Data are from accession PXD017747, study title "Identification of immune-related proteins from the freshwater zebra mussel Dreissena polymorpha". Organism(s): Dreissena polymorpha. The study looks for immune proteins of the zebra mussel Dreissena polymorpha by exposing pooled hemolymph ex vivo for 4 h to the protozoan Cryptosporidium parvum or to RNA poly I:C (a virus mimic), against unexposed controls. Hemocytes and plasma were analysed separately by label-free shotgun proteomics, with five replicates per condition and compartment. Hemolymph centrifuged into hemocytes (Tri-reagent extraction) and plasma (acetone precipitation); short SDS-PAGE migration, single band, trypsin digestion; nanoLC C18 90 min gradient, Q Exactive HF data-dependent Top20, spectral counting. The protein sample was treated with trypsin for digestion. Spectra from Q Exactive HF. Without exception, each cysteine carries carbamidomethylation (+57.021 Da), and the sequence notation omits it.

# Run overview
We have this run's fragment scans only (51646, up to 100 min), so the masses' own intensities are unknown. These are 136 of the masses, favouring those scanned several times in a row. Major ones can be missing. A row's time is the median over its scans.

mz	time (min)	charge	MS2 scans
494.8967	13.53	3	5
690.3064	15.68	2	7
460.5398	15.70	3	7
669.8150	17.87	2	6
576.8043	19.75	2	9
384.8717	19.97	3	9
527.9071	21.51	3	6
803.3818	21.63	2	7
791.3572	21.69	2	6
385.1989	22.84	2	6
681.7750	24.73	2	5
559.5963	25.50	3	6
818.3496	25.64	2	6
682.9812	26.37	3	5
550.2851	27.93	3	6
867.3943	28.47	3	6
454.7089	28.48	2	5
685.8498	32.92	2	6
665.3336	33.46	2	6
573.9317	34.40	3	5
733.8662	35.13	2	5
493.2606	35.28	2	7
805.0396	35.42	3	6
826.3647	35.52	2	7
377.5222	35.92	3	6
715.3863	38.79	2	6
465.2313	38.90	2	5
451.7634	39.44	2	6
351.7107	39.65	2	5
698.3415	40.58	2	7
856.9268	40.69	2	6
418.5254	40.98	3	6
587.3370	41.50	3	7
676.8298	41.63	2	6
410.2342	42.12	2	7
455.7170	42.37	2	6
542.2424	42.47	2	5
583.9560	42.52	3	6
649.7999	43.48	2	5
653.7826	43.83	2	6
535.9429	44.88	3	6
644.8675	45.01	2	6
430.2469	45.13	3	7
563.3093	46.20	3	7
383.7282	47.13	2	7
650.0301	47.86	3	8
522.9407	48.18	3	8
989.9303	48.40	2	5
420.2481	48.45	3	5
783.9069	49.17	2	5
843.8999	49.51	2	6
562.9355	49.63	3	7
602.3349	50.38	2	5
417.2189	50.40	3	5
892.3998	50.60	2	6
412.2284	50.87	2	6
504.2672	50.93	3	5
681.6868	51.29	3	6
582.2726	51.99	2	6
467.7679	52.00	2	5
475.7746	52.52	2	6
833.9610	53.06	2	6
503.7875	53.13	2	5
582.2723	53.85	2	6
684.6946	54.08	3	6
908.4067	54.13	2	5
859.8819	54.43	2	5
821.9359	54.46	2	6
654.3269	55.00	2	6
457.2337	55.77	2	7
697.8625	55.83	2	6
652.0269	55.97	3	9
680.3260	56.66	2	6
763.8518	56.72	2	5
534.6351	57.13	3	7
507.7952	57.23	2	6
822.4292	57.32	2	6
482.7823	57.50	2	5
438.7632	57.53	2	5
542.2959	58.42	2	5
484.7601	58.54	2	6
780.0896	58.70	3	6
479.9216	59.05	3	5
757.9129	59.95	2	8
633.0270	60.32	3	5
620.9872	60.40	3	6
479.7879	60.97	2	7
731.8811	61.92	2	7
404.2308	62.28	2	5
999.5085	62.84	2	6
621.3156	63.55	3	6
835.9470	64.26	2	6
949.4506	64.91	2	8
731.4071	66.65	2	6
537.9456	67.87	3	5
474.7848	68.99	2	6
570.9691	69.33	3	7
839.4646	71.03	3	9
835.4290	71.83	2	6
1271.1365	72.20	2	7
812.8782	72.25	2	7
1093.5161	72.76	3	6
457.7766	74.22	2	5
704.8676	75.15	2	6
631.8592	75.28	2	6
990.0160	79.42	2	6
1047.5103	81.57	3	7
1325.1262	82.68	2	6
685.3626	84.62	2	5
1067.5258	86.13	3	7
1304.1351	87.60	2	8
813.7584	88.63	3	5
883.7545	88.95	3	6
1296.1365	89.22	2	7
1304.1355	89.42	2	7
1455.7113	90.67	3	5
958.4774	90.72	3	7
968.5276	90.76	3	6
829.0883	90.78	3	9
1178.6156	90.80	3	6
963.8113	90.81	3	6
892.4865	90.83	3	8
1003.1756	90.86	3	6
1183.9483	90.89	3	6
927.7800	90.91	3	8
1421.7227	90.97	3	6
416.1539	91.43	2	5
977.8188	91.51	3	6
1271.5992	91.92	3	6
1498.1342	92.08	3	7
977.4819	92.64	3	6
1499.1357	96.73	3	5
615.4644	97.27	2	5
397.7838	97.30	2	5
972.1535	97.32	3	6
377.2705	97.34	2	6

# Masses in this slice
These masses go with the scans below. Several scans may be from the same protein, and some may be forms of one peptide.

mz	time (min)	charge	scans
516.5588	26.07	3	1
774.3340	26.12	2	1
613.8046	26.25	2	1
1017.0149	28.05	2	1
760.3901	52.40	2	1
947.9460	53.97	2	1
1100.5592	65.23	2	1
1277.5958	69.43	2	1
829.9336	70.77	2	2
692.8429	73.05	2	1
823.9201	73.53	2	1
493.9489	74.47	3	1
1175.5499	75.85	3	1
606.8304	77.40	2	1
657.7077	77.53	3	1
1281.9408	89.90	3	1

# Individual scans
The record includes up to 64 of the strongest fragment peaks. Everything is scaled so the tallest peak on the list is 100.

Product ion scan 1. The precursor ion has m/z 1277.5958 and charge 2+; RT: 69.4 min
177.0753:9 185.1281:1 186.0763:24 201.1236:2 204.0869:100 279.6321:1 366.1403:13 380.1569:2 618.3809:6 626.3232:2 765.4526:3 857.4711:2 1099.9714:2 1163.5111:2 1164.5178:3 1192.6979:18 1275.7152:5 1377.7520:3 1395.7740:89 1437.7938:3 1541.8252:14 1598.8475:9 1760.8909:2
Ranking: no peptide assigned

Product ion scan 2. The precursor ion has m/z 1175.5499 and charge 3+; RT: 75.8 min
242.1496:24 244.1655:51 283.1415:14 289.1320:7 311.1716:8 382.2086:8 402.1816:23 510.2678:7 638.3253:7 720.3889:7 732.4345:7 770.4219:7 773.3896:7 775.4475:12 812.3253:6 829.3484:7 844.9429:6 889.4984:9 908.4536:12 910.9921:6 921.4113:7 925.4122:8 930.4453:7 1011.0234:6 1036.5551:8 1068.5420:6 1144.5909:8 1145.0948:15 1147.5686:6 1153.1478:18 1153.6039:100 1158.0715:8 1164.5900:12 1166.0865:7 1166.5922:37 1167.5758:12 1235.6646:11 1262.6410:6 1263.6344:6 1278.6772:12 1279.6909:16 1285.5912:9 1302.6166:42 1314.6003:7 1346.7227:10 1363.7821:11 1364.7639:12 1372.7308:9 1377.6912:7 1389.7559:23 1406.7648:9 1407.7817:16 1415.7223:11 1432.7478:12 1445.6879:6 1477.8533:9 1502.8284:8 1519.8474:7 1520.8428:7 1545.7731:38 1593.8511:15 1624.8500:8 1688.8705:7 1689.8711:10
Ranking: {"LQCMGTEVECKPIGCTIPANVQQGMTLFDPK via the M+2 peak": "90%"}
From: Uncharacterized protein (DPMN_153806, A0A9D4FQK8)
What each peak is: 244.1655: y2 | 1302.6166: y23^2 | 1545.7731: y14 | 242.1496: b2 | 402.1816: b3 | 283.1415: int. PAN | 908.4536: y8 | 1164.5900: y10 | 382.2086: int. PANV | 720.3889: y6 | 638.3253: int. PANVQQ | 510.2678: int. PANVQ | 773.3896: y14^2 | 1377.6912: y12 | 1263.6344: y11

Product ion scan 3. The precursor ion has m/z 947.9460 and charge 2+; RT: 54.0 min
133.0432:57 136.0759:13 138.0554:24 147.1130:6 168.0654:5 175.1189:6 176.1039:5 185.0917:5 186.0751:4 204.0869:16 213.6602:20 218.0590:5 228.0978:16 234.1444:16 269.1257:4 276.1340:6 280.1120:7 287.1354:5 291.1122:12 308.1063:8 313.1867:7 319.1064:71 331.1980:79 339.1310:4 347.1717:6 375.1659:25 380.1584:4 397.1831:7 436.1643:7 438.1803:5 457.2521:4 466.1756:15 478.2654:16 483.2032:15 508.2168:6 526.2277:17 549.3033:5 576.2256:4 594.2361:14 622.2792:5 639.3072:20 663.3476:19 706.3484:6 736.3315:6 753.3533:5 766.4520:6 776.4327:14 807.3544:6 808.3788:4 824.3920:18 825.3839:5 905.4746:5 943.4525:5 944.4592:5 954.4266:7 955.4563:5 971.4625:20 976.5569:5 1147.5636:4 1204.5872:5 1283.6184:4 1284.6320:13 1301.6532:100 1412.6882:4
Ranking: {"TGCFQPGNQEINAFPSK": "99%"}
From: Uncharacterized protein (DPMN_162994, A0A9D4EVX8)
What each peak is: 1301.6532: y12 | 331.1980: y3 | 319.1064: b3 | 133.0432: imm(C(cam)) | 639.3072: int. PGNQEI | 663.3476: y6 | 526.2277: int. PGNQE | 234.1444: y2 | 478.2654: y4 | 466.1756: b4 | 594.2361: b5 | 776.4327: y7 | 1284.6320: y12-NH3 | 291.1122: a3 | 308.1063: int. CF | 436.1643: int. CFQ | 280.1120: int. CF-CO | 313.1867: y3-H2O | 397.1831: int. QPGN | 276.1340: int. FQ | 147.1130: y1 | 706.3484: y13-H2O^2 | 218.0590: int. GC | 1204.5872: y11 | 905.4746: y8 | 438.1803: a4 | 549.3033: y5 | 185.0917: int. PS | 1412.6882: y13-NH3 | 1147.5636: y10 | 576.2256: b5-H2O | 269.1257: int. PGN

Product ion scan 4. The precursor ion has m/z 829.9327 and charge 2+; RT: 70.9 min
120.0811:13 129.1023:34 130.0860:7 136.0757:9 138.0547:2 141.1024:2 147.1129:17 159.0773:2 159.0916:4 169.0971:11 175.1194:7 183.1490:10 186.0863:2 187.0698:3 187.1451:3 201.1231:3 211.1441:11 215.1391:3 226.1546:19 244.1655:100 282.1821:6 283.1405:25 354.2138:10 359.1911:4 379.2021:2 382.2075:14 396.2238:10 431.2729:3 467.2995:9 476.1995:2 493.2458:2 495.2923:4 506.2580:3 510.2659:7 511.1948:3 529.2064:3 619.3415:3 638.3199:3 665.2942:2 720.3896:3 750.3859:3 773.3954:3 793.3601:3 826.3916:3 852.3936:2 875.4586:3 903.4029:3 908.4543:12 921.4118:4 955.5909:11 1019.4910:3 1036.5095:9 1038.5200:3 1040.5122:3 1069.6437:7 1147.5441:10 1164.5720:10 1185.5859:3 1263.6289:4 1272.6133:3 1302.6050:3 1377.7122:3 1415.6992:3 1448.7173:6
Ranking: {"IPANVQQGMTLFDPK": "99%"}
From: Uncharacterized protein (DPMN_153806, A0A9D4FQK8)
What each peak is: 244.1655: y2 | 129.1023: y1-H2O | 283.1405: int. PAN | 226.1546: y2-H2O | 147.1129: y1 | 382.2075: int. PANV | 120.0811: imm(F) | 908.4543: y8 | 211.1441: b2 | 169.0971: int. PA | 183.1490: a2 | 1164.5720: y10 | 396.2238: b4 | 1147.5441: y10-NH3 | 467.2995: a5 | 1036.5095: y9 | 130.0860: y1-NH3 | 510.2659: int. PANVQ | 1448.7173: y13 | 282.1821: b3 | 495.2923: b5 | 1263.6289: y11 | 359.1911: y3 | 1019.4910: y9-NH3 | 506.2580: y4 | 1415.6992: b13 | 187.1451: int. TL-CO | 215.1391: int. TL | 720.3896: y6 | 1040.5122: b10 | 619.3415: y5 | 773.3954: y14^2 | 141.1024: int. PA-CO | 379.2021: b4-NH3 | 186.0863: int. AN | 493.2458: int. MTLF

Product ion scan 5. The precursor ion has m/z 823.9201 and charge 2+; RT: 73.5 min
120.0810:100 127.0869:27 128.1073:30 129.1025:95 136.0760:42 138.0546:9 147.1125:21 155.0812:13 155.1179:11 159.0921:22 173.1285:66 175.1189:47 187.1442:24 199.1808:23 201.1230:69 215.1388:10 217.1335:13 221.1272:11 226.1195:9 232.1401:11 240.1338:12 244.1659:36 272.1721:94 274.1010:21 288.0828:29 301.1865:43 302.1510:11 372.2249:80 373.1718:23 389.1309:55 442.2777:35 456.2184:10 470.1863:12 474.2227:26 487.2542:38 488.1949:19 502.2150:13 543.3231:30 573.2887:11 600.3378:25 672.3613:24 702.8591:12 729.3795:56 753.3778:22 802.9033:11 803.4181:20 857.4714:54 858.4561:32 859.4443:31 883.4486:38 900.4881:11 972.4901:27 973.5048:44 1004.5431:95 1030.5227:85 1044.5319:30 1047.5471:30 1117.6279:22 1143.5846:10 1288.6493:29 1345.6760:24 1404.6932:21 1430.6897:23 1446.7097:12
Ranking: {"VTTGPFANWETPIGR via the M+1 peak": "95%"}
From: a variant or close relative of Tyrosinase copper-binding domain-containing protein (DPMN_065102, A0A9D4HLM5)
What each peak is: 120.0810: imm(F) | 201.1230: b2 | 173.1285: a2 | 175.1189: y1 | 442.2777: y4 | 543.3231: y5 | 972.4901: y8 | 672.3613: y6 | 159.0921: imm(W) | 232.1401: y2 | 302.1510: int. GPF

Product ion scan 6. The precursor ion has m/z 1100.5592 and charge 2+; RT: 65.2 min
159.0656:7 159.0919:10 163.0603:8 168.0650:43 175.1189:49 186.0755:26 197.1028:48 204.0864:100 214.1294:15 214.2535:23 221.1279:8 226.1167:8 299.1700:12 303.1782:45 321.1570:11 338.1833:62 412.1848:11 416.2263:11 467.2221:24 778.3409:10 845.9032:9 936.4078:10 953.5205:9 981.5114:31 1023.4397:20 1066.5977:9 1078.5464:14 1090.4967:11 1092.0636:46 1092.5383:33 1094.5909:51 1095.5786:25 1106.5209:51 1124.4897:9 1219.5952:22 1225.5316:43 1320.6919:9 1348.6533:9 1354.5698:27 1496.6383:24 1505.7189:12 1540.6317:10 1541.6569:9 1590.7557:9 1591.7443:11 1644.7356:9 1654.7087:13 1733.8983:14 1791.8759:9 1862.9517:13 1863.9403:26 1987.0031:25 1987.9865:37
Ranking: {"GRPVTVNQEIPQWVEEYR": "90%"}
From: Uncharacterized protein (DPMN_153806, A0A9D4FQK8)
What each peak is: 338.1833: y2 | 1106.5209: y8 | 1094.5909: b10 | 175.1189: y1 | 197.1028: b2-NH3 | 1092.0636: precursor-NH3^2 | 981.5114: b9 | 1863.9403: b16 iso1 | 1987.0031: y16 | 467.2221: y3 | 1219.5952: y9 | 214.1294: b2 | 1733.8983: b15 | 1862.9517: b16 | 321.1570: y2-NH3 | 159.0919: imm(W) | 1348.6533: y10 | 1590.7557: y12 | 1066.5977: a10 | 953.5205: a9 | 226.1167: int. PQ

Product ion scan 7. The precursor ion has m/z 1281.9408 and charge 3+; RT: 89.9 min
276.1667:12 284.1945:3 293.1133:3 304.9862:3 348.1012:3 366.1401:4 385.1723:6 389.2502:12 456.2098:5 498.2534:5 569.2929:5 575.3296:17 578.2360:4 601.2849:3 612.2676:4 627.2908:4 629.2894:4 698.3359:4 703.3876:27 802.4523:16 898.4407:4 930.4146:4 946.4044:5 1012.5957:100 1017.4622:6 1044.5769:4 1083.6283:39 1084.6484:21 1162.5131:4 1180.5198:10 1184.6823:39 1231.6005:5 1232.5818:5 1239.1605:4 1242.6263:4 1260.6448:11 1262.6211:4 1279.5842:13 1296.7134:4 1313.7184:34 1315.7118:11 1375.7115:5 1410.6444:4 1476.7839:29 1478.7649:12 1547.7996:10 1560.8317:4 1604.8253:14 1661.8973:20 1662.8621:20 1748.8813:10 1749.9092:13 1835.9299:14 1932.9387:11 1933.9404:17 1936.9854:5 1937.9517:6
Ranking: unknown

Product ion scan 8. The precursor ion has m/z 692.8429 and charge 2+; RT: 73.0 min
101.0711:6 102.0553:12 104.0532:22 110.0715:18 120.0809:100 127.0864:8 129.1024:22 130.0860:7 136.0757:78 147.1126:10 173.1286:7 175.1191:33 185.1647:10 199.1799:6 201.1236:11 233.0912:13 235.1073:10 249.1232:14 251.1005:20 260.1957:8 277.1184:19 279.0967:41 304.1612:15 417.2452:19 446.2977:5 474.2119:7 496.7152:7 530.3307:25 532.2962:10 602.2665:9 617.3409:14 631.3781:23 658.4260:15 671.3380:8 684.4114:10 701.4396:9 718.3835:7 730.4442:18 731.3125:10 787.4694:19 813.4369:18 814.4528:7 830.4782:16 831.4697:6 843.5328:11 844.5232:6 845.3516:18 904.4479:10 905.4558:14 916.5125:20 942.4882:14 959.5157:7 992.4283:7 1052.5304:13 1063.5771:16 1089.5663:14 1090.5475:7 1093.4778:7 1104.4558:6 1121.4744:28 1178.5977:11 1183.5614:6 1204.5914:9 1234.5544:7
Ranking: unassigned

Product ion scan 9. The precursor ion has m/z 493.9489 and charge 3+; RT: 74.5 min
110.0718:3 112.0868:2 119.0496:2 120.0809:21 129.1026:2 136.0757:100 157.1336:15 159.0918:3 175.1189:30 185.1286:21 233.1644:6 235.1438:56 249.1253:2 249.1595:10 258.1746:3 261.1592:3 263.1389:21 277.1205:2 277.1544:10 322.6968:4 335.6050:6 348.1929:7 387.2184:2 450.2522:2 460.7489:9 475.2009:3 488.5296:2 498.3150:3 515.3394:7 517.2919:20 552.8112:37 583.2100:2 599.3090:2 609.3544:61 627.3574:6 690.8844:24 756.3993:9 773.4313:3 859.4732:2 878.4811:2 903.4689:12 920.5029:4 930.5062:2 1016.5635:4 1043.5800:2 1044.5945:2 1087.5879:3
Ranking: {"VYLALFEEAIRR": "99%"}
From: Tyrosinase copper-binding domain-containing protein (DPMN_065102, A0A9D4HLM5)
What each peak is: 136.0757: imm(Y) | 609.3544: y10^2 | 235.1438: a2 | 552.8112: y9^2 | 175.1189: y1 | 690.8844: y11^2 | 185.1286: int. LA | 120.0809: imm(F) | 263.1389: b2 | 517.2919: y8^2 | 157.1336: int. LA-CO | 903.4689: y7-NH3 | 249.1595: int. YL-CO | 277.1544: int. YL | 460.7489: y7^2 | 756.3993: y6-NH3 | 515.3394: y4 | 348.1929: int. YLA | 627.3574: y5-NH3 | 233.1644: int. LF-CO | 322.6968: y5^2 | 1016.5635: y8-NH3 | 920.5029: y7 | 261.1592: int. LF | 1087.5879: y9-NH3 | 773.4313: y6 | 258.1746: y4^2 | 498.3150: y4-NH3 | 277.1205: int. FE | 387.2184: y6^2 | 249.1253: int. FE-CO | 112.0868: imm(R-NH3)

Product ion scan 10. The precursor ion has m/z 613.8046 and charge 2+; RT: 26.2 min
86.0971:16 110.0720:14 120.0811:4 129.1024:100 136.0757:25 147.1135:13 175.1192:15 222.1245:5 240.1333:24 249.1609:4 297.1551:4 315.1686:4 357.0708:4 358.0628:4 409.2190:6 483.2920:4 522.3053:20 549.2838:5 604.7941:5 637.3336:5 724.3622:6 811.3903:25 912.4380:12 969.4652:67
Ranking: {"EKGTSSDISFR": "99%"}
From: Uncharacterized protein (DPMN_153806, A0A9D4FQK8)
What each peak is: 969.4652: y9 | 811.3903: y7 | 240.1333: b2-H2O | 522.3053: y4 | 86.0971: imm(L/I) | 175.1192: y1 | 912.4380: y8 | 409.2190: y3 | 724.3622: y6 | 549.2838: y10^2 | 637.3336: y5 | 604.7941: precursor-H2O^2 | 297.1551: b3-H2O | 315.1686: b3 | 120.0811: imm(F)

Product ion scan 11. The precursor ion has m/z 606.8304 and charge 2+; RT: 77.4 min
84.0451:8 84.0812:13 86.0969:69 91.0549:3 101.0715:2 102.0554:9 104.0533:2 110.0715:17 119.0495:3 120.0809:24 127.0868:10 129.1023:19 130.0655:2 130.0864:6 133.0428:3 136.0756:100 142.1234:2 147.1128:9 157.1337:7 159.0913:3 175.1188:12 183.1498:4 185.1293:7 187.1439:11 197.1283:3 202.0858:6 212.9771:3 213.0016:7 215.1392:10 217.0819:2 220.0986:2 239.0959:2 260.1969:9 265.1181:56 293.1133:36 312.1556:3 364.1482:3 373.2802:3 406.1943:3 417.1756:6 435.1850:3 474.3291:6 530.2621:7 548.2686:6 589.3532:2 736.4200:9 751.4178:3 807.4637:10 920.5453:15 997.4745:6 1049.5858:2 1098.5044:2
Ranking: {"YELAFDTILK": "99%"}
From: a variant or close relative of C1q domain-containing protein (DPMN_143252, A0A9D4GIT6)
What each peak is: 136.0756: imm(Y) | 86.0969: imm(L/I) | 265.1181: a2 | 293.1133: b2 | 120.0809: imm(F) | 129.1023: y1-H2O | 920.5453: y8 | 84.0812: imm(K-NH3) | 187.1439: int. TI-CO | 807.4637: y7 | 215.1392: int. TI | 102.0554: imm(E) | 147.1128: y1 | 736.4200: y6 | 260.1969: y2 | 84.0451: imm(E-H2O) | 157.1337: int. LA-CO | 185.1293: int. LA | 474.3291: y4 | 130.0864: y1-NH3 | 373.2802: y3 | 435.1850: int. AFDT | 197.1283: int. TI-H2O | 364.1482: int. FDT | 406.1943: b3 | 1049.5858: y9 | 589.3532: y5 | 217.0819: int. DT

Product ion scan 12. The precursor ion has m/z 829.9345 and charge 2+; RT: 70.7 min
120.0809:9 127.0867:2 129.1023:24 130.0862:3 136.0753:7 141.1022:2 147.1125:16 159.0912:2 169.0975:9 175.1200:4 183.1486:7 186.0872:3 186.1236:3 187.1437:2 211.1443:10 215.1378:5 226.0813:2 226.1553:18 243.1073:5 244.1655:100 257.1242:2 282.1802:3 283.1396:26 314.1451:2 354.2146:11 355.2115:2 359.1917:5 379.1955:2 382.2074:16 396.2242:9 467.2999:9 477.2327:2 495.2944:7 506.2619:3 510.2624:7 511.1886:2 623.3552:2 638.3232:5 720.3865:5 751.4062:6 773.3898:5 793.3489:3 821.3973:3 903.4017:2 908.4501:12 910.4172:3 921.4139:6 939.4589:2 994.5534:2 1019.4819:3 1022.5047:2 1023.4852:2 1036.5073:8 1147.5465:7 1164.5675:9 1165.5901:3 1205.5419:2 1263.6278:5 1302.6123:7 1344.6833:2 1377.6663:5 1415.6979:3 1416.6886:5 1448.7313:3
The same precursor as scan 4 and at about the same time. Recurring here: scan 4's y4, y6, y8, y9, y10, y11, y13 and y14^2.
Ranking: {"IPANVQQGMTLFDPK": "99%"}
From: Uncharacterized protein (DPMN_153806, A0A9D4FQK8)
What each peak is: 244.1655: y2 | 283.1396: int. PAN | 129.1023: y1-H2O | 226.1553: y2-H2O | 382.2074: int. PANV | 147.1125: y1 | 908.4501: y8 | 211.1443: b2 | 120.0809: imm(F) | 169.0975: int. PA | 467.2999: a5 | 1164.5675: y10 | 396.2242: b4 | 1036.5073: y9 | 183.1486: a2 | 1147.5465: y10-NH3 | 510.2624: int. PANVQ | 495.2944: b5 | 751.4062: b7 | 215.1378: int. TL | 1377.6663: y12 | 638.3232: int. PANVQQ | 359.1917: y3 | 773.3898: y14^2 | 720.3865: y6 | 1263.6278: y11 | 506.2619: y4 | 130.0862: y1-NH3 | 186.0872: int. AN | 1019.4819: y9-NH3 | 1415.6979: b13 | 1448.7313: y13 | 282.1802: b3 | 314.1451: int. QQG | 141.1022: int. PA-CO | 1022.5047: b10-H2O | 379.1955: b4-NH3 | 939.4589: b9 | 1023.4852: b10-NH3 | 257.1242: int. QQ | 187.1437: int. TL-CO | 477.2327: int. TLFD | 623.3552: b6

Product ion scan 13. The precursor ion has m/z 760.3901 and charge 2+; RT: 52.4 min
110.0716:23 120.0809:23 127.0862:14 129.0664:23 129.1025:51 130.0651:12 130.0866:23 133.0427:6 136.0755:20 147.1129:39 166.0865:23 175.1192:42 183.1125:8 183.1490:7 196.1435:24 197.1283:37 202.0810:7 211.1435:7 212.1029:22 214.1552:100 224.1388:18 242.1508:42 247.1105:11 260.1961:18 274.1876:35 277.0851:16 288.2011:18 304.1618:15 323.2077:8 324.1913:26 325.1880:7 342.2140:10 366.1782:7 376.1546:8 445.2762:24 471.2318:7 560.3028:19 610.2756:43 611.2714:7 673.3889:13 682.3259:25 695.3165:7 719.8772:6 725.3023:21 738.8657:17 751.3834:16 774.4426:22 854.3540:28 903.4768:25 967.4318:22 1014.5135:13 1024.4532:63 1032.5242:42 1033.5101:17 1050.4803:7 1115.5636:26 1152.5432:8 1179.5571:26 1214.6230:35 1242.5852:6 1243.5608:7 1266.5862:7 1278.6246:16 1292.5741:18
Ranking: {"QIVM[Oxidation]EETLDNAIK": "99%"}
From: C1q domain-containing protein (DPMN_135949, A0A9D4JG89)
What each peak is: 214.1552: a2 | 129.1025: y1-H2O | 242.1508: b2 | 1032.5242: y9 | 147.1129: y1 | 1214.6230: y11-CH4SO | 1115.5636: y10-CH4SO | 324.1913: b3-NH3 | 1179.5571: y10 | 903.4768: y8 | 445.2762: y4 | 130.0866: y1-NH3 | 774.4426: y7 | 560.3028: y5 | 260.1961: y2 | 224.1388: b2-H2O | 1278.6246: y11 | 751.3834: precursor-H2O^2 | 1014.5135: y9-H2O | 673.3889: y6 | 323.2077: b3-H2O | 376.1546: int. VM[Oxidation]E | 1243.5608: b11-NH3 | 471.2318: b4-NH3 | 1242.5852: b11-H2O

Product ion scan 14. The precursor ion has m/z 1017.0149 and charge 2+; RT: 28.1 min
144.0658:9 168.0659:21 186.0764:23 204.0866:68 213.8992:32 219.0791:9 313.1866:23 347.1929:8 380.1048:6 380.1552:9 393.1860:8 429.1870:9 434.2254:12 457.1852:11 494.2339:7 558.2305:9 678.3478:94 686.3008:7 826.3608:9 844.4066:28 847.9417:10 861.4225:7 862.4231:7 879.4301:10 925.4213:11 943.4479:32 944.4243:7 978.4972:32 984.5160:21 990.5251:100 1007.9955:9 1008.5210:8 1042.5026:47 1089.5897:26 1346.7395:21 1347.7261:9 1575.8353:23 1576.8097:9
Ranking: unknown

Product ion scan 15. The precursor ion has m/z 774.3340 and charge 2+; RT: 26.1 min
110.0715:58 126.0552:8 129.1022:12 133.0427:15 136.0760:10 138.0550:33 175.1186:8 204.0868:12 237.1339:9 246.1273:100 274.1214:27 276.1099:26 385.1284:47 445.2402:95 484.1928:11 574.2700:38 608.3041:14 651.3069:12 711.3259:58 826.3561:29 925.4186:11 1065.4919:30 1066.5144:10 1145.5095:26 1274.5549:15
Ranking: {"CIEGYVDHGGNNGR": "95%"}
From: Uncharacterized protein (DPMN_153806, A0A9D4FQK8)
What each peak is: 246.1273: a2 | 110.0715: imm(H) | 711.3259: y7 | 574.2700: y6 | 826.3561: y8 | 274.1214: b2 | 1145.5095: y11 | 133.0427: a1 | 1274.5549: y12 | 925.4186: y9 | 136.0760: imm(Y) | 175.1186: y1

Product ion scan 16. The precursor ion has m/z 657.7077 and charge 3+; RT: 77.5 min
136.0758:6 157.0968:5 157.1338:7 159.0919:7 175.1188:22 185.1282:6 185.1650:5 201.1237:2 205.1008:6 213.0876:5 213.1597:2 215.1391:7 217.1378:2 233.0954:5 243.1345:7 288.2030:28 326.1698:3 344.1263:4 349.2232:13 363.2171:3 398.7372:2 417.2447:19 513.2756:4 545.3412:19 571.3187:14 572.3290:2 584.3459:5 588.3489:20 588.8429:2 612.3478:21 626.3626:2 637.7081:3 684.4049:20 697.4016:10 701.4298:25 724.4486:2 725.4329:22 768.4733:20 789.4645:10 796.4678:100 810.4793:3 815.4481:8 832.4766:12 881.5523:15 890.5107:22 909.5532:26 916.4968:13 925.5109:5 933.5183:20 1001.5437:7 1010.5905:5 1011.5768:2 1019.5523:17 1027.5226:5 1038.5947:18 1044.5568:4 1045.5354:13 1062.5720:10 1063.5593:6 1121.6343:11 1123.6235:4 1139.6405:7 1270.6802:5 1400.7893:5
Ranking: {"VLRNELAIETMLK[Carbamyl]EIR": "90%"}
From: C1q domain-containing protein (DPMN_143252, A0A9D4GIT6)
What each peak is: 796.4678: b7 | 288.2030: y2 | 909.5532: b8 | 701.4298: y5 | 725.4329: b6 | 175.1188: y1 | 612.3478: b5 | 933.5183: y7 | 768.4733: a7 | 588.3489: y4 | 684.4049: y5-NH3 | 417.2447: y3 | 1038.5947: b9 | 881.5523: a8 | 571.3187: y4-NH3 | 1045.5354: y8-NH3 | 916.4968: y7-NH3 | 832.4766: y6 | 1121.6343: b10-H2O | 815.4481: y6-NH3 | 157.1338: int. LA-CO | 1139.6405: b10 | 215.1391: int. EL-CO | 243.1345: int. EL | 185.1282: int. LA | 205.1008: int. TM-CO | 185.1650: a2 | 1270.6802: b11 | 233.0954: int. TM | 513.2756: int. LRNE | 1044.5568: y8-H2O | 363.2171: b6^2 | 398.7372: b7^2 | 213.1597: b2

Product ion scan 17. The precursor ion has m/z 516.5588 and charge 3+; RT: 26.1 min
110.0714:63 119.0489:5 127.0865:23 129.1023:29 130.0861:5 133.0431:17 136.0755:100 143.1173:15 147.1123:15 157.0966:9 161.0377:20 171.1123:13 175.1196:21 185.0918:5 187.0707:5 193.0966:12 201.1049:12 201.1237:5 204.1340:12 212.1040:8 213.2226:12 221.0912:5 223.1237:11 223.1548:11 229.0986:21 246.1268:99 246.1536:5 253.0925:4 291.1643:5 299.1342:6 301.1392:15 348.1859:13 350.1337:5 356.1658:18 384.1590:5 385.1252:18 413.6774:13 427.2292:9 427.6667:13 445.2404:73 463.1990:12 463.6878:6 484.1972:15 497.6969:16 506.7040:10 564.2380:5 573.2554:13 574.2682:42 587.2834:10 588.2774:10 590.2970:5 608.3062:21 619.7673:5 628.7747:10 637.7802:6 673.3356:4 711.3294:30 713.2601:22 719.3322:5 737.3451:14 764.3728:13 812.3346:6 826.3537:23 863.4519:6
Same neutral mass as scan 15, in a different charge state and at about the same time. The peaks in common include scan 15's y1, y6, y7 and y8.
Ranking: {"CIEGYVDHGGNNGR": "85%"}
From: Uncharacterized protein (DPMN_153806, A0A9D4FQK8)
What each peak is: 136.0755: imm(Y) | 246.1268: a2 | 110.0714: imm(H) | 574.2682: y6 | 711.3294: y7 | 826.3537: y8 | 175.1196: y1 | 356.1658: y7^2 | 133.0431: a1 | 573.2554: y11^2 | 413.6774: y8^2 | 193.0966: int. GY-CO | 628.7747: y12-H2O^2 | 637.7802: y12^2 | 221.0912: int. GY | 187.0707: int. EG | 350.1337: int. EGY | 253.0925: int. DH

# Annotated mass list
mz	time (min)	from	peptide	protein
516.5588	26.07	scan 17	CIEGYVDHGGNNGR	Uncharacterized protein (A0A9D4FQK8)
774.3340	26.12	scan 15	CIEGYVDHGGNNGR	Uncharacterized protein (A0A9D4FQK8)
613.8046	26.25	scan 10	EKGTSSDISFR	Uncharacterized protein (A0A9D4FQK8)
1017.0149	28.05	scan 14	unlabelled	-
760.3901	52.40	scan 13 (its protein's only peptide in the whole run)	QIVM[Oxidation]EETLDNAIK	C1q domain-containing protein (A0A9D4JG89) (rests on one peptide)
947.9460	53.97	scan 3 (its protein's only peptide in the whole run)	TGCFQPGNQEINAFPSK	Uncharacterized protein (A0A9D4EVX8) (rests on one peptide)
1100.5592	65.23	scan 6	GRPVTVNQEIPQWVEEYR	Uncharacterized protein (A0A9D4FQK8)
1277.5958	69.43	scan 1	unlabelled	-
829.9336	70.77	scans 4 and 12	IPANVQQGMTLFDPK	Uncharacterized protein (A0A9D4FQK8)
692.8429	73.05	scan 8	unlabelled	-
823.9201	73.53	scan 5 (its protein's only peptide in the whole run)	VTTGPFANWETPIGR via the M+1 peak	a variant or close relative of Tyrosinase copper-binding domain-containing protein (A0A9D4HLM5) (rests on one peptide)
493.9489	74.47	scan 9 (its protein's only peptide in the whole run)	VYLALFEEAIRR	Tyrosinase copper-binding domain-containing protein (A0A9D4HLM5) (rests on one peptide)
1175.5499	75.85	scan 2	LQCMGTEVECKPIGCTIPANVQQGMTLFDPK via the M+2 peak	Uncharacterized protein (A0A9D4FQK8)
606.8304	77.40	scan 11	YELAFDTILK	a variant or close relative of C1q domain-containing protein (A0A9D4GIT6)
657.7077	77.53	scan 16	VLRNELAIETMLK[Carbamyl]EIR	C1q domain-containing protein (A0A9D4GIT6)
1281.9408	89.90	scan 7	unlabelled	-

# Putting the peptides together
- Scans 2, 4, 6, 10, 12, 15 and 17: 5 peptides of Uncharacterized protein (DPMN_153806, A0A9D4FQK8). These scans cover residues 61-91, 258-271, 360-370 and 402-419 of its 486 residues.
- Scans 5 and 9: 2 peptides of Tyrosinase copper-binding domain-containing protein (DPMN_065102, A0A9D4HLM5) or of its close relatives.
- Scans 11 and 16: 2 peptides of C1q domain-containing protein (DPMN_143252, A0A9D4GIT6) or of its close relatives.